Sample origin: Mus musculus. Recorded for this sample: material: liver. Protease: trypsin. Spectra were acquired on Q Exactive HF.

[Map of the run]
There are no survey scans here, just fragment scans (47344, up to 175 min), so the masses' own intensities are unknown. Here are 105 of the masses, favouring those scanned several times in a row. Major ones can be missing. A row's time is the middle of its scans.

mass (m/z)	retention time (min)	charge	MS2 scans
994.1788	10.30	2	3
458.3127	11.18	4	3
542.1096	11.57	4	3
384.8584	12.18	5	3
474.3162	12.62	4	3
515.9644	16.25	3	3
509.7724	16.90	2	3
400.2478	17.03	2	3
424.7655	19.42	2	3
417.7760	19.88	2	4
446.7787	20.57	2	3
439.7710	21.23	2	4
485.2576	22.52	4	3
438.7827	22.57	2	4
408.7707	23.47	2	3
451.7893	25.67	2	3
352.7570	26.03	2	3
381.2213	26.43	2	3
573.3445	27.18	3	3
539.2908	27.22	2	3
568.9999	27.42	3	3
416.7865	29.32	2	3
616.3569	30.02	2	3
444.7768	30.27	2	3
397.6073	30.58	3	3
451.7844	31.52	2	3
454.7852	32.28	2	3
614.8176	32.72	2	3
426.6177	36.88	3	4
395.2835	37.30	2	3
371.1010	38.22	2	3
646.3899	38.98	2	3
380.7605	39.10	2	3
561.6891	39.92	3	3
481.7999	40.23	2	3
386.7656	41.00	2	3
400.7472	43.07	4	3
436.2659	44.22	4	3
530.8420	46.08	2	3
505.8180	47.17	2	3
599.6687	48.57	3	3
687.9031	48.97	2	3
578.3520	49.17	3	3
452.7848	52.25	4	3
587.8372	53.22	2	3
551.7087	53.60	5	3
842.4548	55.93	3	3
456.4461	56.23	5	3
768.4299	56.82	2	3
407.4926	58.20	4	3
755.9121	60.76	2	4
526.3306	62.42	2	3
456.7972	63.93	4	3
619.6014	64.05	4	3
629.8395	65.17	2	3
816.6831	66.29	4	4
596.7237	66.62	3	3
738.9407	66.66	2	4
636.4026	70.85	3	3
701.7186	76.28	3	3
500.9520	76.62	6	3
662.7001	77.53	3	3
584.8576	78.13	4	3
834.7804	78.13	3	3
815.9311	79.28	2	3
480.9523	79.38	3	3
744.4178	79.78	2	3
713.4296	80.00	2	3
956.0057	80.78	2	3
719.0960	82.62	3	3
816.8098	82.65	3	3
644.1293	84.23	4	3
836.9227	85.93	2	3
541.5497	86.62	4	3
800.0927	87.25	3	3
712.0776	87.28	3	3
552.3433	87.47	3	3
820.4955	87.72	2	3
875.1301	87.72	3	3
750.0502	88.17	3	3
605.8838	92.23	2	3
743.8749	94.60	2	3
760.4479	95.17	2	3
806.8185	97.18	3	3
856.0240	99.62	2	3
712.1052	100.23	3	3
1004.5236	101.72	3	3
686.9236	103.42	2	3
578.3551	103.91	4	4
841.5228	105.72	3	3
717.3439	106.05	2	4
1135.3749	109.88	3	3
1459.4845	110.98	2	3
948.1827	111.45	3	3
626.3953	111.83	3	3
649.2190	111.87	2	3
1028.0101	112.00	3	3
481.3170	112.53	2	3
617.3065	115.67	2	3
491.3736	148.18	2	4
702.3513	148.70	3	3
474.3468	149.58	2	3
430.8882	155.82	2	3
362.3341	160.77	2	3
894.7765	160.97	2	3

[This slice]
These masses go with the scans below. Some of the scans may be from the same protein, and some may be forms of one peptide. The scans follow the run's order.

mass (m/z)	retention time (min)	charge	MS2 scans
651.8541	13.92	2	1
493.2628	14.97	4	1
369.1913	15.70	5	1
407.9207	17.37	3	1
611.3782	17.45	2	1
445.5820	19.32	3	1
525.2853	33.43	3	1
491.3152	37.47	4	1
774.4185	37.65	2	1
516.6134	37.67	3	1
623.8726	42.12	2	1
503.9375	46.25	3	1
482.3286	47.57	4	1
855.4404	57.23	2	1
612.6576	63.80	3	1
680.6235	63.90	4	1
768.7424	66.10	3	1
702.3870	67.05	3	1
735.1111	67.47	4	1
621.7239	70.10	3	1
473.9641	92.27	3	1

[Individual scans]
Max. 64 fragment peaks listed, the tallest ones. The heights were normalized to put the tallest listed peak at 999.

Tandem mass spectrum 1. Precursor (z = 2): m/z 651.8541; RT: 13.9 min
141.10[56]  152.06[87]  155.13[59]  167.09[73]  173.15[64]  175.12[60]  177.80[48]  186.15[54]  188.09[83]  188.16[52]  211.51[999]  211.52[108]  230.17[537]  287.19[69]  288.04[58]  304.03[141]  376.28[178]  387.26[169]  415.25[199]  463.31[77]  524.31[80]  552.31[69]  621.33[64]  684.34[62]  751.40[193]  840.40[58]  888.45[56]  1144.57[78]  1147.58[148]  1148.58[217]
Peptide candidates:
#1 [TMT6plex]-GQHC[Carbamidomethyl]QSK[TMT6plex]: 98%
From: Tetratricopeptide repeat protein 1 (Ttc1, Q91Z38)
Ions assigned:
141.10[56] [?]  152.06[87] [?]  155.13[59] [?]  167.09[73] [?]  173.15[64] [?]  175.12[60] [?]  177.80[48] [?]  186.15[54] [?]  188.09[83] [?]  188.16[52] [?]  211.51[999] [?]  211.52[108] [?]  230.17[537] [whole tag]  287.19[69] [b1]  288.04[58] [?]  304.03[141] [?]  376.28[178] [y1]  387.26[169] [a2]  415.25[199] [b2]  463.31[77] [y2]  524.31[80] [a3]  552.31[69] [b3]  621.33[64] [?]  684.34[62] [?]  751.40[193] [y4]  840.40[58] [b5]  888.45[56] [y5]  1144.57[78] [?]  1147.58[148] [?]  1148.58[217] [?]

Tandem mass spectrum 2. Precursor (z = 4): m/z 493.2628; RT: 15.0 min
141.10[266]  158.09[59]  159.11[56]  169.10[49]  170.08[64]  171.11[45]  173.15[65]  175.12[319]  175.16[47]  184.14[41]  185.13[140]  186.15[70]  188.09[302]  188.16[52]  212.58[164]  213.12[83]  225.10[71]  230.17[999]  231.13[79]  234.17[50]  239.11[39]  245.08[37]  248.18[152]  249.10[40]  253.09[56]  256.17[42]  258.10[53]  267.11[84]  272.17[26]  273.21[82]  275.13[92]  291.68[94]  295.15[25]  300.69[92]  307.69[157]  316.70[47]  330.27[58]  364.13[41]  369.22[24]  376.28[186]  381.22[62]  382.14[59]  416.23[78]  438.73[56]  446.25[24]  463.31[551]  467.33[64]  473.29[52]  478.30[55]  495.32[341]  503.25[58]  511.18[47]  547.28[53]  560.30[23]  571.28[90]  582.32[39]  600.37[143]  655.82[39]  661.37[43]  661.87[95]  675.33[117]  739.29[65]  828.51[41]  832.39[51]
Peptide candidates:
#1 [TMT6plex]-KHHEDEIDHHSK[TMT6plex]: 70%
#2 K[TMT6plex]HHEDEIDHHSK[TMT6plex]: 25%
Same sequence; the site is what is uncertain.
From: ATPase inhibitor, mitochondrial (Atp5if1, O35143)
Ions assigned for the leading candidate:
141.10[266] [?]  158.09[59] [?]  159.11[56] [?]  169.10[49] [?]  170.08[64] [?]  171.11[45] [?]  173.15[65] [?]  175.12[319] [?]  175.16[47] [?]  184.14[41] [?]  185.13[140] [?]  186.15[70] [?]  188.09[302] [?]  188.16[52] [?]  212.58[164] [?]  213.12[83] [?]  225.10[71] [?]  230.17[999] [whole tag]  231.13[79] [?]  234.17[50] [?]  239.11[39] [?]  245.08[37] [?]  248.18[152] [?]  249.10[40] [?]  253.09[56] [?]  256.17[42] [?]  258.10[53] [?]  267.11[84] [?]  272.17[26] [?]  273.21[82] [?]  275.13[92] [?]  291.68[94] [y3-H2O^2]  295.15[25] [?]  300.69[92] [y3^2]  307.69[157] [b3-H2O^2]  316.70[47] [b3^2]  330.27[58] [a1]  364.13[41] [HED-H2O internal]  369.22[24] [y4^2]  376.28[186] [y1]  381.22[62] [b4^2]  382.14[59] [HED internal]  416.23[78] [?]  438.73[56] [b5^2]  446.25[24] [?]  463.31[551] [y2]  467.33[64] [a2]  473.29[52] [?]  478.30[55] [b2-NH3]  495.32[341] [b2]  503.25[58] [b6^2]  511.18[47] [HEDE internal]  547.28[53] [?]  560.30[23] [?]  571.28[90] [?]  582.32[39] [?]  600.37[143] [y3]  655.82[39] [?]  661.37[43] [?]  661.87[95] [?]  675.33[117] [?]  739.29[65] [?]  828.51[41] [?]  832.39[51] [?]

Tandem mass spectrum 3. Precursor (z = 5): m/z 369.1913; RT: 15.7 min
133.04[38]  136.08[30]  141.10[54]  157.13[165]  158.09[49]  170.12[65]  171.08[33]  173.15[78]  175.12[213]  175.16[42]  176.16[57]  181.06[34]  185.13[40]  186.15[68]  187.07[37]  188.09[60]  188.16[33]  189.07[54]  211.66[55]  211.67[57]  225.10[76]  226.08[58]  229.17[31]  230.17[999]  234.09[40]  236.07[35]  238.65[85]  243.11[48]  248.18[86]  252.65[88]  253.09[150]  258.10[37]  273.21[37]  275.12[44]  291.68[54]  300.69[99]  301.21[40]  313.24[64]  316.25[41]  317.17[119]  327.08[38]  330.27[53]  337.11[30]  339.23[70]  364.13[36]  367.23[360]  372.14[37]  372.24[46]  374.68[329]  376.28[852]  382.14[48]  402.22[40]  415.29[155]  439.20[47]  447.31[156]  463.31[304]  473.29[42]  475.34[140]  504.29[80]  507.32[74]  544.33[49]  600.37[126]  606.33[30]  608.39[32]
Peptide candidates:
#1 [TMT6plex]-HHEDEIDHHSK[TMT6plex]: 99%
From: ATPase inhibitor, mitochondrial (Atp5if1, O35143)
Ions assigned:
133.04[38] [?]  136.08[30] [?]  141.10[54] [?]  157.13[165] [?]  158.09[49] [?]  170.12[65] [?]  171.08[33] [?]  173.15[78] [?]  175.12[213] [?]  175.16[42] [?]  176.16[57] [?]  181.06[34] [?]  185.13[40] [?]  186.15[68] [?]  187.07[37] [?]  188.09[60] [?]  188.16[33] [?]  189.07[54] [?]  211.66[55] [?]  211.67[57] [?]  225.10[76] [?]  226.08[58] [?]  229.17[31] [?]  230.17[999] [whole tag]  234.09[40] [?]  236.07[35] [?]  238.65[85] [?]  243.11[48] [?]  248.18[86] [?]  252.65[88] [b2^2]  253.09[150] [?]  258.10[37] [?]  273.21[37] [?]  275.12[44] [?]  291.68[54] [y3-H2O^2]  300.69[99] [y3^2]  301.21[40] [?]  313.24[64] [?]  316.25[41] [?]  317.17[119] [b3^2]  327.08[38] [?]  330.27[53] [?]  337.11[30] [?]  339.23[70] [a1]  364.13[36] [HED-H2O internal]  367.23[360] [b1]  372.14[37] [?]  372.24[46] [?]  374.68[329] [b4^2]  376.28[852] [y1]  382.14[48] [HED internal]  402.22[40] [?]  415.29[155] [?]  439.20[47] [b5^2]  447.31[156] [?]  463.31[304] [y2]  473.29[42] [?]  475.34[140] [?]  504.29[80] [b2]  507.32[74] [?]  544.33[49] [?]  600.37[126] [y3]  606.33[30] [?]  608.39[32] [?]

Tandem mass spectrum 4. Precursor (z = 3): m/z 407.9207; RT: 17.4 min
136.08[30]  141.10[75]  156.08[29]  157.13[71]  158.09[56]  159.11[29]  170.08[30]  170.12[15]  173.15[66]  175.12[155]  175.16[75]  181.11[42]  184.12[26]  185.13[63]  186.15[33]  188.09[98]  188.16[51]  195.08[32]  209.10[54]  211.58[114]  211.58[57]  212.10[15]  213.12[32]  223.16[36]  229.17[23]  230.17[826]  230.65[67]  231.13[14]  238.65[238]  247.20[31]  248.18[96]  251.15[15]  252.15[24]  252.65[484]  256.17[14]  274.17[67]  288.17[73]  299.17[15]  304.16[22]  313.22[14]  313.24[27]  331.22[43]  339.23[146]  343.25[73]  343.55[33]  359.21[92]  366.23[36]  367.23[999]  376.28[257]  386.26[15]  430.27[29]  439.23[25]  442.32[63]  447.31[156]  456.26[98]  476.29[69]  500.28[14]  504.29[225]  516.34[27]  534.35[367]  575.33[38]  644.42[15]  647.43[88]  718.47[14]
Peptide candidates:
#1 [TMT6plex]-HHAISAK[TMT6plex]: 99%
From: Calnexin (Canx, P35564)
Ions assigned:
136.08[30] [?]  141.10[75] [?]  156.08[29] [?]  157.13[71] [AI-CO internal]  158.09[56] [?]  159.11[29] [?]  170.08[30] [?]  170.12[15] [?]  173.15[66] [?]  175.12[155] [?]  175.16[75] [?]  181.11[42] [HA-CO internal]  184.12[26] [b1^2]  185.13[63] [AI internal]  186.15[33] [?]  188.09[98] [?]  188.16[51] [?]  195.08[32] [?]  209.10[54] [HA internal]  211.58[114] [?]  211.58[57] [?]  212.10[15] [?]  213.12[32] [?]  223.16[36] [?]  229.17[23] [?]  230.17[826] [whole tag]  230.65[67] [?]  231.13[14] [?]  238.65[238] [?]  247.20[31] [?]  248.18[96] [?]  251.15[15] [?]  252.15[24] [?]  252.65[484] [b2^2]  256.17[14] [?]  274.17[67] [?]  288.17[73] [b3^2]  299.17[15] [?]  304.16[22] [?]  313.22[14] [?]  313.24[27] [?]  331.22[43] [?]  339.23[146] [a1]  343.25[73] [?]  343.55[33] [?]  359.21[92] [?]  366.23[36] [?]  367.23[999] [b1]  376.28[257] [y1]  386.26[15] [?]  430.27[29] [?]  439.23[25] [?]  442.32[63] [?]  447.31[156] [y2]  456.26[98] [?]  476.29[69] [a2]  500.28[14] [?]  504.29[225] [b2]  516.34[27] [y3-H2O]  534.35[367] [y3]  575.33[38] [b3]  644.42[15] [?]  647.43[88] [y4]  718.47[14] [y5]

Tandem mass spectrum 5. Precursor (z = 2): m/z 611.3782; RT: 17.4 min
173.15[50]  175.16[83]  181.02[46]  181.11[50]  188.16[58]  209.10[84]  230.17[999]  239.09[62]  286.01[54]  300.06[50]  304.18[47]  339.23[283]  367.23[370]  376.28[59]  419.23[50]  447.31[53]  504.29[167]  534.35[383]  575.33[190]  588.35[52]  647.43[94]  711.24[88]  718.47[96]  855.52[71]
Same neutral mass as scan 4, at another charge and at about the same time. The peaks in common include that scan's b1, b2, b3, y1, y2, y3, y4 and y5.
Peptide candidates:
#1 [TMT6plex]-HHAISAK[TMT6plex]: 99%
From: Calnexin (Canx, P35564)
Ions assigned:
173.15[50] [?]  175.16[83] [?]  181.02[46] [?]  181.11[50] [HA-CO internal]  188.16[58] [?]  209.10[84] [HA internal]  230.17[999] [whole tag]  239.09[62] [?]  286.01[54] [?]  300.06[50] [?]  304.18[47] [?]  339.23[283] [a1]  367.23[370] [b1]  376.28[59] [y1]  419.23[50] [?]  447.31[53] [y2]  504.29[167] [b2]  534.35[383] [y3]  575.33[190] [b3]  588.35[52] [?]  647.43[94] [y4]  711.24[88] [?]  718.47[96] [y5]  855.52[71] [y6]

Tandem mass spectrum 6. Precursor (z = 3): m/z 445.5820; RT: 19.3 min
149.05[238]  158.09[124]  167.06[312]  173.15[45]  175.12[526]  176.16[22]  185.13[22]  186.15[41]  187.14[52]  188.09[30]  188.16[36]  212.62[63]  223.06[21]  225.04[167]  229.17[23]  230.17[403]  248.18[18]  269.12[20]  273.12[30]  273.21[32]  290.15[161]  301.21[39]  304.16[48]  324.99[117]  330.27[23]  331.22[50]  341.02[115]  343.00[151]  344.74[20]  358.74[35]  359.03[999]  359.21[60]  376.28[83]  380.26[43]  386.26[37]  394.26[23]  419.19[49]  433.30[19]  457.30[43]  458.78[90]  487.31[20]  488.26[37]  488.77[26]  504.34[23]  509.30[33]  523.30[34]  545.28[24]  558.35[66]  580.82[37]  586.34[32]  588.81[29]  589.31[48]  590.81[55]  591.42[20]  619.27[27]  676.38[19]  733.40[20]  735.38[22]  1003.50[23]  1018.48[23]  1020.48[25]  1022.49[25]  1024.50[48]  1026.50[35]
Peptide candidates:
#1 [TMT6plex]-EK[TMT6plex]AEEDR: 99%
From: ATPase inhibitor, mitochondrial (Atp5if1, O35143)
Ions assigned:
149.05[238] [?]  158.09[124] [y1-NH3]  167.06[312] [?]  173.15[45] [?]  175.12[526] [y1]  176.16[22] [?]  185.13[22] [?]  186.15[41] [?]  187.14[52] [?]  188.09[30] [?]  188.16[36] [?]  212.62[63] [?]  223.06[21] [?]  225.04[167] [?]  229.17[23] [?]  230.17[403] [whole tag]  248.18[18] [?]  269.12[20] [?]  273.12[30] [y2-NH3]  273.21[32] [?]  290.15[161] [y2]  301.21[39] [?]  304.16[48] [?]  324.99[117] [?]  330.27[23] [?]  331.22[50] [a1]  341.02[115] [?]  343.00[151] [?]  344.74[20] [?]  358.74[35] [b2^2]  359.03[999] [?]  359.21[60] [b1]  376.28[83] [?]  380.26[43] [?]  386.26[37] [?]  394.26[23] [b3^2]  419.19[49] [y3]  433.30[19] [?]  457.30[43] [?]  458.78[90] [b4^2]  487.31[20] [?]  488.26[37] [?]  488.77[26] [y6^2]  504.34[23] [?]  509.30[33] [?]  523.30[34] [b5^2]  545.28[24] [?]  558.35[66] [K[TMT6plex]AE internal]  580.82[37] [b6^2]  586.34[32] [?]  588.81[29] [?]  589.31[48] [?]  590.81[55] [?]  591.42[20] [?]  619.27[27] [y5]  676.38[19] [?]  733.40[20] [?]  735.38[22] [?]  1003.50[23] [?]  1018.48[23] [?]  1020.48[25] [?]  1022.49[25] [?]  1024.50[48] [?]  1026.50[35] [?]

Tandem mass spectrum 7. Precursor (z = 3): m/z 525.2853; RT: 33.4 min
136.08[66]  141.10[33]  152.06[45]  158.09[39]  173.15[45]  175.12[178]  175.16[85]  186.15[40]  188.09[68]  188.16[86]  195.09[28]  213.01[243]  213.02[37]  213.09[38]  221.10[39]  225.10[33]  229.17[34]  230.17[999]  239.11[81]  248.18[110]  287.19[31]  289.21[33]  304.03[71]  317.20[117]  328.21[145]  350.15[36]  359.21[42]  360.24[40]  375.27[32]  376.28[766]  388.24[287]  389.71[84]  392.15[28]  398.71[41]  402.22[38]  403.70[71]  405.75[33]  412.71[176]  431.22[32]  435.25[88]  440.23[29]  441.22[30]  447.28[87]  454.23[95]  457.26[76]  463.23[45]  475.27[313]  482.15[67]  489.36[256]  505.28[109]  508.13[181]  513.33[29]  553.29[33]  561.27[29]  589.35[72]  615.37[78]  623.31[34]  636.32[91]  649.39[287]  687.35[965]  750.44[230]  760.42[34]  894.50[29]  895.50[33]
Peptide candidates:
#1 [TMT6plex]-SASPDHTC[Carbamidomethyl]IK[TMT6plex]: 99%
From: Acyl-coenzyme A synthetase ACSM1, mitochondrial (Acsm1, Q91VA0)
Ions assigned:
136.08[66] [?]  141.10[33] [?]  152.06[45] [?]  158.09[39] [?]  173.15[45] [?]  175.12[178] [?]  175.16[85] [?]  186.15[40] [?]  188.09[68] [?]  188.16[86] [?]  195.09[28] [?]  213.01[243] [?]  213.02[37] [?]  213.09[38] [PD internal]  221.10[39] [HT-H2O internal]  225.10[33] [?]  229.17[34] [?]  230.17[999] [whole tag]  239.11[81] [HT internal]  248.18[110] [?]  287.19[31] [?]  289.21[33] [a1]  304.03[71] [?]  317.20[117] [b1]  328.21[145] [?]  350.15[36] [PDH internal]  359.21[42] [?]  360.24[40] [a2]  375.27[32] [?]  376.28[766] [y1]  388.24[287] [b2]  389.71[84] [?]  392.15[28] [?]  398.71[41] [?]  402.22[38] [?]  403.70[71] [b6-H2O^2]  405.75[33] [?]  412.71[176] [b6^2]  431.22[32] [?]  435.25[88] [y5-H2O^2]  440.23[29] [?]  441.22[30] [?]  447.28[87] [a3]  454.23[95] [b7-H2O^2]  457.26[76] [b3-H2O]  463.23[45] [b7^2]  475.27[313] [b3]  482.15[67] [?]  489.36[256] [y2]  505.28[109] [?]  508.13[181] [?]  513.33[29] [?]  553.29[33] [?]  561.27[29] [?]  589.35[72] [?]  615.37[78] [?]  623.31[34] [?]  636.32[91] [?]  649.39[287] [y3]  687.35[965] [b5]  750.44[230] [y4]  760.42[34] [?]  894.50[29] [?]  895.50[33] [?]

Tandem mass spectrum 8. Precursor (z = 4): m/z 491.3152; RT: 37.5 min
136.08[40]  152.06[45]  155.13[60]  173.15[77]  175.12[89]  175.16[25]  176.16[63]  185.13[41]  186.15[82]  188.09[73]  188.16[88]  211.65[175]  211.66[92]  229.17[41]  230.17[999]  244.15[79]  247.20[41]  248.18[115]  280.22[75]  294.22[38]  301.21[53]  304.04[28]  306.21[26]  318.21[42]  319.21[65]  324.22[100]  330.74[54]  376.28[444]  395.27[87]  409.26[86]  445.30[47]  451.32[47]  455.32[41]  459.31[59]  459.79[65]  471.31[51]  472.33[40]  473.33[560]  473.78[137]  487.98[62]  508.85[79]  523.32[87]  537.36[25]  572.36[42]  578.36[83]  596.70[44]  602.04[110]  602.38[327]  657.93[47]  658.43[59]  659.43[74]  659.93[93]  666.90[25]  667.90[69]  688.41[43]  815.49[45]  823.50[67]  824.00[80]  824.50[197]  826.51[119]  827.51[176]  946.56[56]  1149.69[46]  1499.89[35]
Peptide candidates:
#1 [TMT6plex]-K[TMT6plex]TEEVSK[TMT6plex]PK[TMT6plex]: 99%
From: Calpastatin (Cast, P51125)
Ions assigned:
136.08[40] [?]  152.06[45] [?]  155.13[60] [?]  173.15[77] [?]  175.12[89] [?]  175.16[25] [?]  176.16[63] [?]  185.13[41] [?]  186.15[82] [?]  188.09[73] [?]  188.16[88] [?]  211.65[175] [?]  211.66[92] [?]  229.17[41] [?]  230.17[999] [whole tag]  244.15[79] [?]  247.20[41] [?]  248.18[115] [?]  280.22[75] [?]  294.22[38] [b1^2]  301.21[53] [?]  304.04[28] [?]  306.21[26] [?]  318.21[42] [?]  319.21[65] [?]  324.22[100] [?]  330.74[54] [?]  376.28[444] [y1]  395.27[87] [?]  409.26[86] [b3^2]  445.30[47] [?]  451.32[47] [?]  455.32[41] [y2-H2O]  459.31[59] [y4^2]  459.79[65] [?]  471.31[51] [?]  472.33[40] [?]  473.33[560] [y2]  473.78[137] [b4^2]  487.98[62] [?]  508.85[79] [y5^2]  523.32[87] [b5^2]  537.36[25] [?]  572.36[42] [?]  578.36[83] [?]  596.70[44] [?]  602.04[110] [?]  602.38[327] [?]  657.93[47] [?]  658.43[59] [?]  659.43[74] [?]  659.93[93] [?]  666.90[25] [?]  667.90[69] [?]  688.41[43] [y8^2]  815.49[45] [?]  823.50[67] [?]  824.00[80] [?]  824.50[197] [?]  826.51[119] [?]  827.51[176] [?]  946.56[56] [b4]  1149.69[46] [?]  1499.89[35] [?]

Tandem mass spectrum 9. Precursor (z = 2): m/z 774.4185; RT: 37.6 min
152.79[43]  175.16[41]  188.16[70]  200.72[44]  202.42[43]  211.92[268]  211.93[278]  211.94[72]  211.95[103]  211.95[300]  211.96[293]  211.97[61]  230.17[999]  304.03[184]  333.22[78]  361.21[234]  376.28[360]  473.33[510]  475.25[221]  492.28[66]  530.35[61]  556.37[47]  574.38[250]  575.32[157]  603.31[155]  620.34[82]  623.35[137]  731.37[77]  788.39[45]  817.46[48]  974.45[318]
Peptide candidates:
#1 [TMT6plex]-MNQQGADTPK[TMT6plex]: 99%
From: SEC14-like protein 2 (Sec14l2, Q99J08)
Ions assigned:
152.79[43] [?]  175.16[41] [?]  188.16[70] [?]  200.72[44] [?]  202.42[43] [?]  211.92[268] [?]  211.93[278] [?]  211.94[72] [?]  211.95[103] [?]  211.95[300] [?]  211.96[293] [?]  211.97[61] [?]  230.17[999] [whole tag]  304.03[184] [?]  333.22[78] [a1]  361.21[234] [b1]  376.28[360] [y1]  473.33[510] [y2]  475.25[221] [b2]  492.28[66] [?]  530.35[61] [?]  556.37[47] [y3-H2O]  574.38[250] [y3]  575.32[157] [a3]  603.31[155] [b3]  620.34[82] [?]  623.35[137] [?]  731.37[77] [b4]  788.39[45] [b5]  817.46[48] [y6]  974.45[318] [b7]

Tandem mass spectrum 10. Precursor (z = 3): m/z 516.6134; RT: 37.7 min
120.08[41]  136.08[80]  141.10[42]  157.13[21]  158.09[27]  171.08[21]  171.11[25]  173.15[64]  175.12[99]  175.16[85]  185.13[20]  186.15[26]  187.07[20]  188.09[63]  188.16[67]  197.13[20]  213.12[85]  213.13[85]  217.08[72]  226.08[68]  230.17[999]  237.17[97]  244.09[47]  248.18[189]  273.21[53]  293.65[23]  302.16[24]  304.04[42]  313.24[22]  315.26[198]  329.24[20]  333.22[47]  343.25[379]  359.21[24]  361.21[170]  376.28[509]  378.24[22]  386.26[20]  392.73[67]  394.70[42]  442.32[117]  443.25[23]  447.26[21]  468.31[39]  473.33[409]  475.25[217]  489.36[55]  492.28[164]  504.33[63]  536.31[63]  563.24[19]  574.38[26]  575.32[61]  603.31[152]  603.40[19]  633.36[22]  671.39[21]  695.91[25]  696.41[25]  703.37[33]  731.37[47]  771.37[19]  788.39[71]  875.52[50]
The same neutral mass as scan 9, in a different charge state and at about the same time. Shared peaks include scan 9's b1, b2, b3, b4, b5, y1, y2 and y3.
Peptide candidates:
#1 [TMT6plex]-MNQQGADTPK[TMT6plex]: 99%
From: SEC14-like protein 2 (Sec14l2, Q99J08)
Ions assigned:
120.08[41] [?]  136.08[80] [?]  141.10[42] [?]  157.13[21] [?]  158.09[27] [?]  171.08[21] [?]  171.11[25] [?]  173.15[64] [?]  175.12[99] [?]  175.16[85] [?]  185.13[20] [?]  186.15[26] [?]  187.07[20] [?]  188.09[63] [?]  188.16[67] [?]  197.13[20] [?]  213.12[85] [?]  213.13[85] [?]  217.08[72] [?]  226.08[68] [?]  230.17[999] [whole tag]  237.17[97] [y2^2]  244.09[47] [GAD internal]  248.18[189] [?]  273.21[53] [?]  293.65[23] [?]  302.16[24] [?]  304.04[42] [?]  313.24[22] [?]  315.26[198] [?]  329.24[20] [?]  333.22[47] [a1]  343.25[379] [?]  359.21[24] [?]  361.21[170] [b1]  376.28[509] [y1]  378.24[22] [?]  386.26[20] [?]  392.73[67] [?]  394.70[42] [?]  442.32[117] [?]  443.25[23] [?]  447.26[21] [a2]  468.31[39] [?]  473.33[409] [y2]  475.25[217] [b2]  489.36[55] [?]  492.28[164] [?]  504.33[63] [?]  536.31[63] [?]  563.24[19] [?]  574.38[26] [y3]  575.32[61] [a3]  603.31[152] [b3]  603.40[19] [?]  633.36[22] [?]  671.39[21] [y4-H2O]  695.91[25] [?]  696.41[25] [?]  703.37[33] [a4]  731.37[47] [b4]  771.37[19] [b5-NH3]  788.39[71] [b5]  875.52[50] [?]

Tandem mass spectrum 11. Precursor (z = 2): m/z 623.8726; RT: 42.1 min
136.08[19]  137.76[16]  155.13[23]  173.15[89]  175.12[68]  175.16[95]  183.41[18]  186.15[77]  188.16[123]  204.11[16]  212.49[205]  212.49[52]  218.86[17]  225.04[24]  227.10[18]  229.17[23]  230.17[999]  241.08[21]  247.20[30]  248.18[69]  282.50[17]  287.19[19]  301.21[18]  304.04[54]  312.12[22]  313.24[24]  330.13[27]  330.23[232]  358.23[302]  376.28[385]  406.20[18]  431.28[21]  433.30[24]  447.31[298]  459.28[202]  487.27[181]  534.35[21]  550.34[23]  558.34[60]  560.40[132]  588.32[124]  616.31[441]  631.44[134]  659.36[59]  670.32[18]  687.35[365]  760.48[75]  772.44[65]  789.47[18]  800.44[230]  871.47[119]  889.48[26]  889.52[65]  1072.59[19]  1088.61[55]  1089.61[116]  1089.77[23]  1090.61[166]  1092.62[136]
Peptide candidates:
#1 [TMT6plex]-QEEALAK[TMT6plex]: 99%
From: SEC14-like protein 2 (Sec14l2, Q99J08)
Ions assigned:
136.08[19] [?]  137.76[16] [?]  155.13[23] [?]  173.15[89] [?]  175.12[68] [?]  175.16[95] [?]  183.41[18] [?]  186.15[77] [?]  188.16[123] [?]  204.11[16] [?]  212.49[205] [?]  212.49[52] [?]  218.86[17] [?]  225.04[24] [?]  227.10[18] [?]  229.17[23] [?]  230.17[999] [whole tag]  241.08[21] [?]  247.20[30] [?]  248.18[69] [?]  282.50[17] [?]  287.19[19] [?]  301.21[18] [?]  304.04[54] [?]  312.12[22] [EEA-H2O internal]  313.24[24] [?]  330.13[27] [EEA internal]  330.23[232] [a1]  358.23[302] [b1]  376.28[385] [y1]  406.20[18] [?]  431.28[21] [?]  433.30[24] [?]  447.31[298] [y2]  459.28[202] [a2]  487.27[181] [b2]  534.35[21] [?]  550.34[23] [?]  558.34[60] [?]  560.40[132] [y3]  588.32[124] [a3]  616.31[441] [b3]  631.44[134] [y4]  659.36[59] [a4]  670.32[18] [b4-NH3]  687.35[365] [b4]  760.48[75] [y5]  772.44[65] [a5]  789.47[18] [?]  800.44[230] [b5]  871.47[119] [b6]  889.48[26] [?]  889.52[65] [y6]  1072.59[19] [?]  1088.61[55] [?]  1089.61[116] [?]  1089.77[23] [?]  1090.61[166] [?]  1092.62[136] [?]

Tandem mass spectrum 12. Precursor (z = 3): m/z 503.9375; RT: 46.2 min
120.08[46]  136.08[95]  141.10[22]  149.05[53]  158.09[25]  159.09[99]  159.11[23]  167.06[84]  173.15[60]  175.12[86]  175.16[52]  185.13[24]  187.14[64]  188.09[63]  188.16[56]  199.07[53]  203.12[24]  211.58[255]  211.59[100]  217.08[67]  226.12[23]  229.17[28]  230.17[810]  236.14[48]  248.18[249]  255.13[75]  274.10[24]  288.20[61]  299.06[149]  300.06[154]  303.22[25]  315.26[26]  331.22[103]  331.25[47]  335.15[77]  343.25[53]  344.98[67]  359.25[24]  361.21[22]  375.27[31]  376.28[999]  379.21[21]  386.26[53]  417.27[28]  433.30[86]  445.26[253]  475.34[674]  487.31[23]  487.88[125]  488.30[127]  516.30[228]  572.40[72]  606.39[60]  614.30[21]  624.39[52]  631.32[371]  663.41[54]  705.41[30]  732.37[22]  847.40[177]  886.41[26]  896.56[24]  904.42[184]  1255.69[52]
Peptide candidates:
#1 [TMT6plex]-TNADTDGMVK[TMT6plex]: 99%
From: Dihydrolipoyl dehydrogenase, mitochondrial (Dld, O08749)
Ions assigned:
120.08[46] [?]  136.08[95] [?]  141.10[22] [?]  149.05[53] [?]  158.09[25] [?]  159.09[99] [?]  159.11[23] [?]  167.06[84] [?]  173.15[60] [?]  175.12[86] [?]  175.16[52] [?]  185.13[24] [?]  187.14[64] [?]  188.09[63] [?]  188.16[56] [?]  199.07[53] [DT-H2O internal]  203.12[24] [?]  211.58[255] [?]  211.59[100] [?]  217.08[67] [DT internal]  226.12[23] [?]  229.17[28] [?]  230.17[810] [whole tag]  236.14[48] [?]  248.18[249] [?]  255.13[75] [?]  274.10[24] [TDG internal]  288.20[61] [?]  299.06[149] [?]  300.06[154] [?]  303.22[25] [a1]  315.26[26] [?]  331.22[103] [b1]  331.25[47] [?]  335.15[77] [?]  343.25[53] [?]  344.98[67] [?]  359.25[24] [y1-NH3]  361.21[22] [?]  375.27[31] [?]  376.28[999] [y1]  379.21[21] [?]  386.26[53] [?]  417.27[28] [a2]  433.30[86] [?]  445.26[253] [b2]  475.34[674] [y2]  487.31[23] [?]  487.88[125] [?]  488.30[127] [a3]  516.30[228] [b3]  572.40[72] [?]  606.39[60] [y3]  614.30[21] [b4-NH3]  624.39[52] [?]  631.32[371] [b4]  663.41[54] [y4]  705.41[30] [?]  732.37[22] [b5]  847.40[177] [b6]  886.41[26] [b7-H2O]  896.56[24] [?]  904.42[184] [b7]  1255.69[52] [?]

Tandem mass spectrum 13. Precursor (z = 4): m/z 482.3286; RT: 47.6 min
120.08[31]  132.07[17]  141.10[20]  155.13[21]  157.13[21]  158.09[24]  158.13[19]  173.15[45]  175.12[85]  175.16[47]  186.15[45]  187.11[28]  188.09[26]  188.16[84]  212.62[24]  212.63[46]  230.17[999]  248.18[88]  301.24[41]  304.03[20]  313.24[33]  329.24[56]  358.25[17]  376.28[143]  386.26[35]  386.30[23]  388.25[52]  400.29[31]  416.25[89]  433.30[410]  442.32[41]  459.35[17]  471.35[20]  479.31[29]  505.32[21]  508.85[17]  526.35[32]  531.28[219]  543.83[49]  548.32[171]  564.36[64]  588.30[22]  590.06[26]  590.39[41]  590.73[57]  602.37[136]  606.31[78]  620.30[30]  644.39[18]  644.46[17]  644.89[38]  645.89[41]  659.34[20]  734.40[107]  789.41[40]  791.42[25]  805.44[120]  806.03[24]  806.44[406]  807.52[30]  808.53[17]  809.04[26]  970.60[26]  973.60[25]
Peptide candidates:
#1 [TMT6plex]-VLK[TMT6plex]PAK[TMT6plex]PEK[TMT6plex]: 90%
From: ATP-binding cassette sub-family F member 1 (Abcf1, Q6P542)
Ions assigned:
120.08[31] [?]  132.07[17] [?]  141.10[20] [?]  155.13[21] [?]  157.13[21] [?]  158.09[24] [?]  158.13[19] [?]  173.15[45] [?]  175.12[85] [?]  175.16[47] [?]  186.15[45] [?]  187.11[28] [?]  188.09[26] [?]  188.16[84] [?]  212.62[24] [?]  212.63[46] [?]  230.17[999] [whole tag]  248.18[88] [?]  301.24[41] [a1]  304.03[20] [?]  313.24[33] [?]  329.24[56] [b1]  358.25[17] [?]  376.28[143] [y1]  386.26[35] [?]  386.30[23] [?]  388.25[52] [?]  400.29[31] [b3^2]  416.25[89] [?]  433.30[410] [?]  442.32[41] [b2]  459.35[17] [?]  471.35[20] [?]  479.31[29] [?]  505.32[21] [y2]  508.85[17] [?]  526.35[32] [?]  531.28[219] [?]  543.83[49] [?]  548.32[171] [?]  564.36[64] [y6^2]  588.30[22] [?]  590.06[26] [?]  590.39[41] [?]  590.73[57] [?]  602.37[136] [y3]  606.31[78] [?]  620.30[30] [?]  644.39[18] [?]  644.46[17] [?]  644.89[38] [?]  645.89[41] [?]  659.34[20] [?]  734.40[107] [?]  789.41[40] [?]  791.42[25] [?]  805.44[120] [?]  806.03[24] [?]  806.44[406] [?]  807.52[30] [?]  808.53[17] [?]  809.04[26] [?]  970.60[26] [?]  973.60[25] [?]

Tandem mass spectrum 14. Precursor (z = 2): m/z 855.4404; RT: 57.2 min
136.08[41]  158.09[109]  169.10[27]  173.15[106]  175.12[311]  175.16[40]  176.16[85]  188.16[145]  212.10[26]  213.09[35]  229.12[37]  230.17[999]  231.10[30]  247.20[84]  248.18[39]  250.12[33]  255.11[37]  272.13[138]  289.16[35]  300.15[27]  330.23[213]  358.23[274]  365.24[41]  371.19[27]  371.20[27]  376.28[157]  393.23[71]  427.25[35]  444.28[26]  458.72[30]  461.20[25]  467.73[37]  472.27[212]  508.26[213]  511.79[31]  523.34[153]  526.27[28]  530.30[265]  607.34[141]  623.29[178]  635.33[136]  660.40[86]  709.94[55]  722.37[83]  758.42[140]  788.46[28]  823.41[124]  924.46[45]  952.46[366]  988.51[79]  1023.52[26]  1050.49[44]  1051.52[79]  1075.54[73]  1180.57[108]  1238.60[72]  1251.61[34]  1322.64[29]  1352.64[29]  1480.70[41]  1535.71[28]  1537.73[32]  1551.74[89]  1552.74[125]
Peptide candidates:
#1 [TMT6plex]-QNYSTEVEAAVNR: 99%
From: Ferritin light chain 1 (Ftl1, P29391)
Ions assigned:
136.08[41] [imm(Y)]  158.09[109] [y1-NH3]  169.10[27] [?]  173.15[106] [?]  175.12[311] [y1]  175.16[40] [?]  176.16[85] [?]  188.16[145] [?]  212.10[26] [?]  213.09[35] [TE-H2O internal]  229.12[37] [EV internal]  230.17[999] [whole tag]  231.10[30] [TE internal]  247.20[84] [?]  248.18[39] [?]  250.12[33] [?]  255.11[37] [?]  272.13[138] [y2-NH3]  289.16[35] [y2]  300.15[27] [VEA internal]  330.23[213] [a1]  358.23[274] [b1]  365.24[41] [?]  371.19[27] [VEAA internal]  371.20[27] [y3-NH3]  376.28[157] [?]  393.23[71] [?]  427.25[35] [?]  444.28[26] [a2]  458.72[30] [?]  461.20[25] [?]  467.73[37] [?]  472.27[212] [b2]  508.26[213] [?]  511.79[31] [?]  523.34[153] [?]  526.27[28] [?]  530.30[265] [y5]  607.34[141] [a3]  623.29[178] [?]  635.33[136] [b3]  660.40[86] [?]  709.94[55] [?]  722.37[83] [b4]  758.42[140] [y7]  788.46[28] [?]  823.41[124] [b5]  924.46[45] [a6]  952.46[366] [b6]  988.51[79] [y9]  1023.52[26] [?]  1050.49[44] [?]  1051.52[79] [b7]  1075.54[73] [y10]  1180.57[108] [b8]  1238.60[72] [y11]  1251.61[34] [b9]  1322.64[29] [b10]  1352.64[29] [y12]  1480.70[41] [?]  1535.71[28] [?]  1537.73[32] [?]  1551.74[89] [?]  1552.74[125] [?]

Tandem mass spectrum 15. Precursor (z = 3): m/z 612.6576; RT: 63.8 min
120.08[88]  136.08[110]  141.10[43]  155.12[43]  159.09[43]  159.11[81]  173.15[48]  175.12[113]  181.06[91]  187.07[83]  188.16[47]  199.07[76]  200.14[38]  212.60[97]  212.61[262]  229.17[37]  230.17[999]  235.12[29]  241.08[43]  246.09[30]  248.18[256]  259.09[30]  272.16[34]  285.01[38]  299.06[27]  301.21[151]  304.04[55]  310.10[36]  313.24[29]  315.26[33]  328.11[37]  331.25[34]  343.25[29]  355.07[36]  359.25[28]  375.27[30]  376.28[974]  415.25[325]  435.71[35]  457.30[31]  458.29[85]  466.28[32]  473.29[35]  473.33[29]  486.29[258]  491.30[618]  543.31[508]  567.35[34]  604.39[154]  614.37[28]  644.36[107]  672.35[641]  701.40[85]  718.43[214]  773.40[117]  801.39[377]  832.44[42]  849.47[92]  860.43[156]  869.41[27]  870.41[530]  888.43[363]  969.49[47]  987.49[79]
Peptide candidates:
#1 [TMT6plex]-ANAGEESVMNLDK[TMT6plex]: 99%
From: Succinate dehydrogenase [ubiquinone] flavoprotein subunit, mitochondrial (Sdha, Q8K2B3)
Ions assigned:
120.08[88] [?]  136.08[110] [?]  141.10[43] [?]  155.12[43] [?]  159.09[43] [?]  159.11[81] [?]  173.15[48] [?]  175.12[113] [?]  181.06[91] [?]  187.07[83] [GE internal]  188.16[47] [?]  199.07[76] [?]  200.14[38] [?]  212.60[97] [?]  212.61[262] [?]  229.17[37] [?]  230.17[999] [whole tag]  235.12[29] [?]  241.08[43] [EE-H2O internal]  246.09[30] [MN internal]  248.18[256] [?]  259.09[30] [EE internal]  272.16[34] [?]  285.01[38] [?]  299.06[27] [?]  301.21[151] [b1]  304.04[55] [?]  310.10[36] [?]  313.24[29] [?]  315.26[33] [?]  328.11[37] [?]  331.25[34] [?]  343.25[29] [?]  355.07[36] [?]  359.25[28] [y1-NH3]  375.27[30] [?]  376.28[974] [y1]  415.25[325] [b2]  435.71[35] [?]  457.30[31] [?]  458.29[85] [a3]  466.28[32] [?]  473.29[35] [y2-H2O]  473.33[29] [?]  486.29[258] [b3]  491.30[618] [y2]  543.31[508] [b4]  567.35[34] [?]  604.39[154] [y3]  614.37[28] [?]  644.36[107] [a5]  672.35[641] [b5]  701.40[85] [y4-NH3]  718.43[214] [y4]  773.40[117] [a6]  801.39[377] [b6]  832.44[42] [y5-NH3]  849.47[92] [y5]  860.43[156] [a7]  869.41[27] [?]  870.41[530] [b7-H2O]  888.43[363] [b7]  969.49[47] [b8-H2O]  987.49[79] [b8]

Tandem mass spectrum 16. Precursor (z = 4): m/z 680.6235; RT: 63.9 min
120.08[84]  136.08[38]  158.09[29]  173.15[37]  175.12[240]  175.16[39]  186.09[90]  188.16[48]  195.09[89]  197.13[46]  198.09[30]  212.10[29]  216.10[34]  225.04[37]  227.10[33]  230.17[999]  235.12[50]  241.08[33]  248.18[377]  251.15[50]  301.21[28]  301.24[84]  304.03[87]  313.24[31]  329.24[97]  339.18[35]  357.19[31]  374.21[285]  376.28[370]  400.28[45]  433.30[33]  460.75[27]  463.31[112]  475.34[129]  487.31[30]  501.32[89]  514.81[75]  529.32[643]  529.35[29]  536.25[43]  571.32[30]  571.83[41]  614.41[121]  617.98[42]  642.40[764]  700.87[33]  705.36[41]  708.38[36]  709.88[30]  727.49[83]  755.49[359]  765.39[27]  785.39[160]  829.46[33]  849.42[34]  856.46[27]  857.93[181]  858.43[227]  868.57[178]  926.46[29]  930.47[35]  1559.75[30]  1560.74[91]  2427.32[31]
Peptide candidates:
#1 [TMT6plex]-VAELILHGQEEEK[TMT6plex]PAQDQAR: 99%
From: Protein Noxp20 (Fam114a1, Q9D281)
Ions assigned:
120.08[84] [?]  136.08[38] [?]  158.09[29] [y1-NH3]  173.15[37] [?]  175.12[240] [y1]  175.16[39] [?]  186.09[90] [GQ internal]  188.16[48] [?]  195.09[89] [HG internal]  197.13[46] [?]  198.09[30] [?]  212.10[29] [?]  216.10[34] [?]  225.04[37] [?]  227.10[33] [?]  230.17[999] [whole tag]  235.12[50] [?]  241.08[33] [?]  248.18[377] [?]  251.15[50] [LH internal]  301.21[28] [?]  301.24[84] [a1]  304.03[87] [?]  313.24[31] [?]  329.24[97] [b1]  339.18[35] [?]  357.19[31] [y3-NH3]  374.21[285] [y3]  376.28[370] [?]  400.28[45] [b2]  433.30[33] [?]  460.75[27] [?]  463.31[112] [?]  475.34[129] [?]  487.31[30] [EK[TMT6plex] internal]  501.32[89] [a3]  514.81[75] [?]  529.32[643] [b3]  529.35[29] [?]  536.25[43] [?]  571.32[30] [?]  571.83[41] [y8^2]  614.41[121] [a4]  617.98[42] [y14^3]  642.40[764] [b4]  700.87[33] [y10^2]  705.36[41] [?]  708.38[36] [?]  709.88[30] [?]  727.49[83] [a5]  755.49[359] [b5]  765.39[27] [y11^2]  785.39[160] [y7]  829.46[33] [?]  849.42[34] [y13-NH3^2]  856.46[27] [?]  857.93[181] [y13^2]  858.43[227] [y13^2+i]  868.57[178] [b6]  926.46[29] [y14^2]  930.47[35] [?]  1559.75[30] [?]  1560.74[91] [?]  2427.32[31] [?]

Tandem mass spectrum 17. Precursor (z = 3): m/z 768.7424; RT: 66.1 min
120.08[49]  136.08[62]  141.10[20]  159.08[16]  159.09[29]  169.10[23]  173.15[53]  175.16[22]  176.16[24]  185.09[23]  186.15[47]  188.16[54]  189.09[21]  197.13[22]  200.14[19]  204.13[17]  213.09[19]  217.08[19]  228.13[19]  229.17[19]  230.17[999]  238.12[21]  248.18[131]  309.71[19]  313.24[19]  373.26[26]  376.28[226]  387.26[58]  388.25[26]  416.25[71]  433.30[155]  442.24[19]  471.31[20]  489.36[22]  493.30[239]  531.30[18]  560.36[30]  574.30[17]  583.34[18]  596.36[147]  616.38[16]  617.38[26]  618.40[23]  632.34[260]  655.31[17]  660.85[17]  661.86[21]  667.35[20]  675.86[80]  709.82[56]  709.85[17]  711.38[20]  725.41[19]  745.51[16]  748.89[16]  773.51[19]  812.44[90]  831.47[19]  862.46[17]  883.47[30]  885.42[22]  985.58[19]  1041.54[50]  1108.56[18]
Peptide candidates:
#1 [TMT6plex]-WK[TMT6plex]PDYDSAASEYGK[TMT6plex]: 99%
From: Gamma-soluble NSF attachment protein (Napg, Q9CWZ7)
Ions assigned:
120.08[49] [?]  136.08[62] [imm(Y)]  141.10[20] [?]  159.08[16] [SA internal]  159.09[29] [imm(W)]  169.10[23] [?]  173.15[53] [?]  175.16[22] [?]  176.16[24] [?]  185.09[23] [PD-CO internal]  186.15[47] [?]  188.16[54] [?]  189.09[21] [SE-CO internal]  197.13[22] [?]  200.14[19] [?]  204.13[17] [?]  213.09[19] [PD internal]  217.08[19] [SE internal]  228.13[19] [?]  229.17[19] [?]  230.17[999] [whole tag]  238.12[21] [?]  248.18[131] [?]  309.71[19] [?]  313.24[19] [?]  373.26[26] [?]  376.28[226] [y1]  387.26[58] [b2^2]  388.25[26] [a1]  416.25[71] [b1]  433.30[155] [y2]  442.24[19] [y6^2]  471.31[20] [?]  489.36[22] [?]  493.30[239] [b4^2]  531.30[18] [?]  560.36[30] [?]  574.30[17] [?]  583.34[18] [?]  596.36[147] [y3]  616.38[16] [?]  617.38[26] [?]  618.40[23] [?]  632.34[260] [b6^2]  655.31[17] [?]  660.85[17] [?]  661.86[21] [?]  667.35[20] [?]  675.86[80] [b7^2]  709.82[56] [?]  709.85[17] [?]  711.38[20] [b8^2]  725.41[19] [y4]  745.51[16] [a2]  748.89[16] [?]  773.51[19] [b2]  812.44[90] [y5]  831.47[19] [?]  862.46[17] [?]  883.47[30] [y6]  885.42[22] [?]  985.58[19] [b4]  1041.54[50] [y8]  1108.56[18] [?]

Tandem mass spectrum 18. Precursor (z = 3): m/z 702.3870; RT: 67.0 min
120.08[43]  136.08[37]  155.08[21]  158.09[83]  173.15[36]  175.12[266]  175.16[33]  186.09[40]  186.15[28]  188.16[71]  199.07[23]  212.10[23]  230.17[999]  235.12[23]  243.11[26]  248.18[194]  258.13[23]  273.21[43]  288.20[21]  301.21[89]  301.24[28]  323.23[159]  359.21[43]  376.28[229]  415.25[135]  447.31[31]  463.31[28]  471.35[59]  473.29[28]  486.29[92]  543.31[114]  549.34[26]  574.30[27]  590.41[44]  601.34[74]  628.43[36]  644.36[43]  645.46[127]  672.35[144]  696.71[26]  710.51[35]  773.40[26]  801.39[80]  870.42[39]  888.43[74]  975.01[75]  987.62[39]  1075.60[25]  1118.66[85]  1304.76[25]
Against scan 15, the neutral mass is about 269.19 Da heavier. Recurring here: that scan's b1, b2, b3, b4, b5, b6 and b7. Shifted by that mass: scan 15's y1 to 645.46 (y3 here), y4 to 987.62 (y6 here), y5 to 1118.66 (y7 here).
Peptide candidates:
#1 [TMT6plex]-ANAGEESVMNLDK[TMT6plex]LR: 99%
From: Succinate dehydrogenase [ubiquinone] flavoprotein subunit, mitochondrial (Sdha, Q8K2B3)
Ions assigned:
120.08[43] [?]  136.08[37] [?]  155.08[21] [?]  158.09[83] [y1-NH3]  173.15[36] [?]  175.12[266] [y1]  175.16[33] [?]  186.09[40] [NA internal]  186.15[28] [?]  188.16[71] [?]  199.07[23] [?]  212.10[23] [?]  230.17[999] [whole tag]  235.12[23] [?]  243.11[26] [NAG internal]  248.18[194] [?]  258.13[23] [?]  273.21[43] [a1]  288.20[21] [y2]  301.21[89] [b1]  301.24[28] [?]  323.23[159] [y3^2]  359.21[43] [?]  376.28[229] [?]  415.25[135] [b2]  447.31[31] [?]  463.31[28] [?]  471.35[59] [K[TMT6plex]L internal]  473.29[28] [DK[TMT6plex] internal]  486.29[92] [b3]  543.31[114] [b4]  549.34[26] [?]  574.30[27] [?]  590.41[44] [?]  601.34[74] [?]  628.43[36] [y3-NH3]  644.36[43] [a5]  645.46[127] [y3]  672.35[144] [b5]  696.71[26] [precursor-NH3^3]  710.51[35] [?]  773.40[26] [a6]  801.39[80] [b6]  870.42[39] [b7-H2O]  888.43[74] [b7]  975.01[75] [?]  987.62[39] [y6]  1075.60[25] [?]  1118.66[85] [y7]  1304.76[25] [y9]

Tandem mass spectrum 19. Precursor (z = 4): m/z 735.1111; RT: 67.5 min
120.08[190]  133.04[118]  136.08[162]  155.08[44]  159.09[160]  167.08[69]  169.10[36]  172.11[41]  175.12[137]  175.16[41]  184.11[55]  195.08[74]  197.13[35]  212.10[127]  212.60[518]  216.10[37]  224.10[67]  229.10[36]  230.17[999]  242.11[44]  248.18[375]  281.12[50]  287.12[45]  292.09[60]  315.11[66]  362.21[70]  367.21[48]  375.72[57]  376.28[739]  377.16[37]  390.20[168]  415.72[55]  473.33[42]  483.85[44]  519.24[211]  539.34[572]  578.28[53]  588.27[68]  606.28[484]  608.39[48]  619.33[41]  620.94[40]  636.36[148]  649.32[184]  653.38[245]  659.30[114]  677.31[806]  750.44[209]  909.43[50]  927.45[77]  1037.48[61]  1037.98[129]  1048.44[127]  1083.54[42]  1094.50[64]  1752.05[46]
Peptide candidates:
#1 [TMT6plex]-C[Carbamidomethyl]ESAPGC[Carbamidomethyl]GVWQRPMIDNPNYK[TMT6plex]: 99%
From: Calnexin (Canx, P35564)
Ions assigned:
120.08[190] [?]  133.04[118] [imm(C(cam))]  136.08[162] [imm(Y)]  155.08[44] [PG internal]  159.09[160] [imm(W)]  167.08[69] [?]  169.10[36] [AP internal]  172.11[41] [?]  175.12[137] [?]  175.16[41] [?]  184.11[55] [NP-CO internal]  195.08[74] [?]  197.13[35] [?]  212.10[127] [NP internal]  212.60[518] [?]  216.10[37] [?]  224.10[67] [?]  229.10[36] [PM internal]  230.17[999] [whole tag]  242.11[44] [?]  248.18[375] [?]  281.12[50] [?]  287.12[45] [?]  292.09[60] [?]  315.11[66] [PGC[Carbamidomethyl] internal]  362.21[70] [a1]  367.21[48] [y4-NH3^2]  375.72[57] [y4^2]  376.28[739] [y1]  377.16[37] [?]  390.20[168] [b1]  415.72[55] [?]  473.33[42] [?]  483.85[44] [?]  519.24[211] [b2]  539.34[572] [y2]  578.28[53] [a3]  588.27[68] [b3-H2O]  606.28[484] [b3]  608.39[48] [?]  619.33[41] [?]  620.94[40] [?]  636.36[148] [y3-NH3]  649.32[184] [a4]  653.38[245] [y3]  659.30[114] [b4-H2O]  677.31[806] [b4]  750.44[209] [y4]  909.43[50] [?]  927.45[77] [?]  1037.48[61] [b16^2]  1037.98[129] [b16^2+i]  1048.44[127] [b8]  1083.54[42] [?]  1094.50[64] [b17^2]  1752.05[46] [?]

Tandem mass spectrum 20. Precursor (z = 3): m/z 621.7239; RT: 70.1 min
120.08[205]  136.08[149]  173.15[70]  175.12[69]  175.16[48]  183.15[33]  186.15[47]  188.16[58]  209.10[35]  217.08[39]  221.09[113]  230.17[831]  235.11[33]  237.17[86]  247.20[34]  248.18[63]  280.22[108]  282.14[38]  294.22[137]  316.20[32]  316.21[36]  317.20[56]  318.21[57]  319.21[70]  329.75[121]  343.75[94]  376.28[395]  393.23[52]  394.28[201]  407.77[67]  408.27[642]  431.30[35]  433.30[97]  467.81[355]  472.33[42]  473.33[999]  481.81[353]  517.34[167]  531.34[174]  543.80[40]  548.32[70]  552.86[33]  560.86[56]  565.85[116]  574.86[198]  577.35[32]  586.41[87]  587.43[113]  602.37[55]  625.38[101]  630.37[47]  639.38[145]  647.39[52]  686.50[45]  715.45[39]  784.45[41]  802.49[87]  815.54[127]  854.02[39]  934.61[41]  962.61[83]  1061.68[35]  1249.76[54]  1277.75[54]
Peptide candidates:
#1 [TMT6plex]-K[TMT6plex]VEFVSELPK[TMT6plex]: 99%
From: Acyl-coenzyme A synthetase ACSM1, mitochondrial (Acsm1, Q91VA0)
Ions assigned:
120.08[205] [imm(F)]  136.08[149] [?]  173.15[70] [?]  175.12[69] [?]  175.16[48] [?]  183.15[33] [?]  186.15[47] [?]  188.16[58] [?]  209.10[35] [?]  217.08[39] [SE internal]  221.09[113] [?]  230.17[831] [whole tag]  235.11[33] [?]  237.17[86] [y2^2]  247.20[34] [?]  248.18[63] [?]  280.22[108] [?]  282.14[38] [?]  294.22[137] [b1^2]  316.20[32] [?]  316.21[36] [?]  317.20[56] [?]  318.21[57] [?]  319.21[70] [?]  329.75[121] [?]  343.75[94] [b2^2]  376.28[395] [y1]  393.23[52] [y5-NH3^2]  394.28[201] [?]  407.77[67] [?]  408.27[642] [b3^2]  431.30[35] [?]  433.30[97] [?]  467.81[355] [?]  472.33[42] [?]  473.33[999] [y2]  481.81[353] [b4^2]  517.34[167] [?]  531.34[174] [b5^2]  543.80[40] [?]  548.32[70] [?]  552.86[33] [?]  560.86[56] [?]  565.85[116] [b6-H2O^2]  574.86[198] [b6^2]  577.35[32] [?]  586.41[87] [y3]  587.43[113] [b1]  602.37[55] [?]  625.38[101] [?]  630.37[47] [b7-H2O^2]  639.38[145] [b7^2]  647.39[52] [?]  686.50[45] [b2]  715.45[39] [y4]  784.45[41] [?]  802.49[87] [y5]  815.54[127] [b3]  854.02[39] [?]  934.61[41] [a4]  962.61[83] [b4]  1061.68[35] [b5]  1249.76[54] [a7]  1277.75[54] [b7]

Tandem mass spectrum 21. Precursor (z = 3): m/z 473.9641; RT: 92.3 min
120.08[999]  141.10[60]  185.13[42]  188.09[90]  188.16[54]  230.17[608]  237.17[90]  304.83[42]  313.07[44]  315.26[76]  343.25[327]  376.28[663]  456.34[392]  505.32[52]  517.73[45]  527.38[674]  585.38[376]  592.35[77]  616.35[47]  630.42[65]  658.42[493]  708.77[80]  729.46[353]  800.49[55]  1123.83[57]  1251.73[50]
Peptide candidates:
#1 [TMT6plex]-LLAMAAFPK[TMT6plex]: 99%
From: Cytochrome c oxidase subunit 7A2, mitochondrial (Cox7a2, P48771)
Ions assigned:
120.08[999] [imm(F)]  141.10[60] [?]  185.13[42] [LA internal]  188.09[90] [?]  188.16[54] [?]  230.17[608] [whole tag]  237.17[90] [y2^2]  304.83[42] [?]  313.07[44] [?]  315.26[76] [a1]  343.25[327] [b1]  376.28[663] [y1]  456.34[392] [b2]  505.32[52] [?]  517.73[45] [?]  527.38[674] [b3]  585.38[376] [?]  592.35[77] [?]  616.35[47] [?]  630.42[65] [a4]  658.42[493] [b4]  708.77[80] [?]  729.46[353] [b5]  800.49[55] [b6]  1123.83[57] [?]  1251.73[50] [?]

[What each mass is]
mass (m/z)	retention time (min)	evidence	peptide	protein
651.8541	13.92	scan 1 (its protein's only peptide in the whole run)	[TMT6plex]-GQHC[Carbamidomethyl]QSK[TMT6plex]	Ttc1 (rests on one peptide)
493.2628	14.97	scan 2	[TMT6plex]-KHHEDEIDHHSK[TMT6plex] (site uncertain)	Atp5if1
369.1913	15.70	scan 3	[TMT6plex]-HHEDEIDHHSK[TMT6plex]	Atp5if1
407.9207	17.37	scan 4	[TMT6plex]-HHAISAK[TMT6plex]	Canx
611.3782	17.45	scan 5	[TMT6plex]-HHAISAK[TMT6plex]	Canx
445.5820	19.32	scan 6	[TMT6plex]-EK[TMT6plex]AEEDR	Atp5if1
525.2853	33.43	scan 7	[TMT6plex]-SASPDHTC[Carbamidomethyl]IK[TMT6plex]	Acsm1
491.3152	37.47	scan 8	[TMT6plex]-K[TMT6plex]TEEVSK[TMT6plex]PK[TMT6plex]	Cast
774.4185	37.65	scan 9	[TMT6plex]-MNQQGADTPK[TMT6plex]	Sec14l2
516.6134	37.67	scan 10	[TMT6plex]-MNQQGADTPK[TMT6plex]	Sec14l2
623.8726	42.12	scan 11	[TMT6plex]-QEEALAK[TMT6plex]	Sec14l2
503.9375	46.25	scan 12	[TMT6plex]-TNADTDGMVK[TMT6plex]	Dld
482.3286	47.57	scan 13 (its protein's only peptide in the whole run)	[TMT6plex]-VLK[TMT6plex]PAK[TMT6plex]PEK[TMT6plex]	Abcf1 (rests on one peptide)
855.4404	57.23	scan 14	[TMT6plex]-QNYSTEVEAAVNR	Ftl1
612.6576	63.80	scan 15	[TMT6plex]-ANAGEESVMNLDK[TMT6plex]	Sdha
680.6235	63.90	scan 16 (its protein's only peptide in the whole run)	[TMT6plex]-VAELILHGQEEEK[TMT6plex]PAQDQAR	Fam114a1 (rests on one peptide)
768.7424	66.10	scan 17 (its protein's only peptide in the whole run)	[TMT6plex]-WK[TMT6plex]PDYDSAASEYGK[TMT6plex]	Napg (rests on one peptide)
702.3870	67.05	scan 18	[TMT6plex]-ANAGEESVMNLDK[TMT6plex]LR	Sdha
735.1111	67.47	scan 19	[TMT6plex]-C[Carbamidomethyl]ESAPGC[Carbamidomethyl]GVWQRPMIDNPNYK[TMT6plex]	Canx
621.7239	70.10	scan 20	[TMT6plex]-K[TMT6plex]VEFVSELPK[TMT6plex]	Acsm1
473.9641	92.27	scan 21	[TMT6plex]-LLAMAAFPK[TMT6plex]	Cox7a2

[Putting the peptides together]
- Scans 2, 3 and 6: 3 peptides of ATPase inhibitor, mitochondrial (Atp5if1, O35143). These scans cover residues 51-57 and 72-83 of its 106 residues.
- Scans 4, 5 and 19: 2 peptides of Calnexin (Canx, P35564). These scans cover residues 129-135 and 361-381 of its 591 residues.
- Scans 7 and 20: 2 peptides of Acyl-coenzyme A synthetase ACSM1, mitochondrial (Acsm1, Q91VA0). These scans cover residues 201-210 and 545-554 of its 573 residues.
- Scans 9, 10 and 11: 2 peptides of SEC14-like protein 2 (Sec14l2, Q99J08). These scans cover residues 12-18 and 394-403 of its 403 residues.
- Scans 15 and 18: 2 peptides of Succinate dehydrogenase [ubiquinone] flavoprotein subunit, mitochondrial (Sdha, Q8K2B3). These scans cover residues 486-500 of its 664 residues.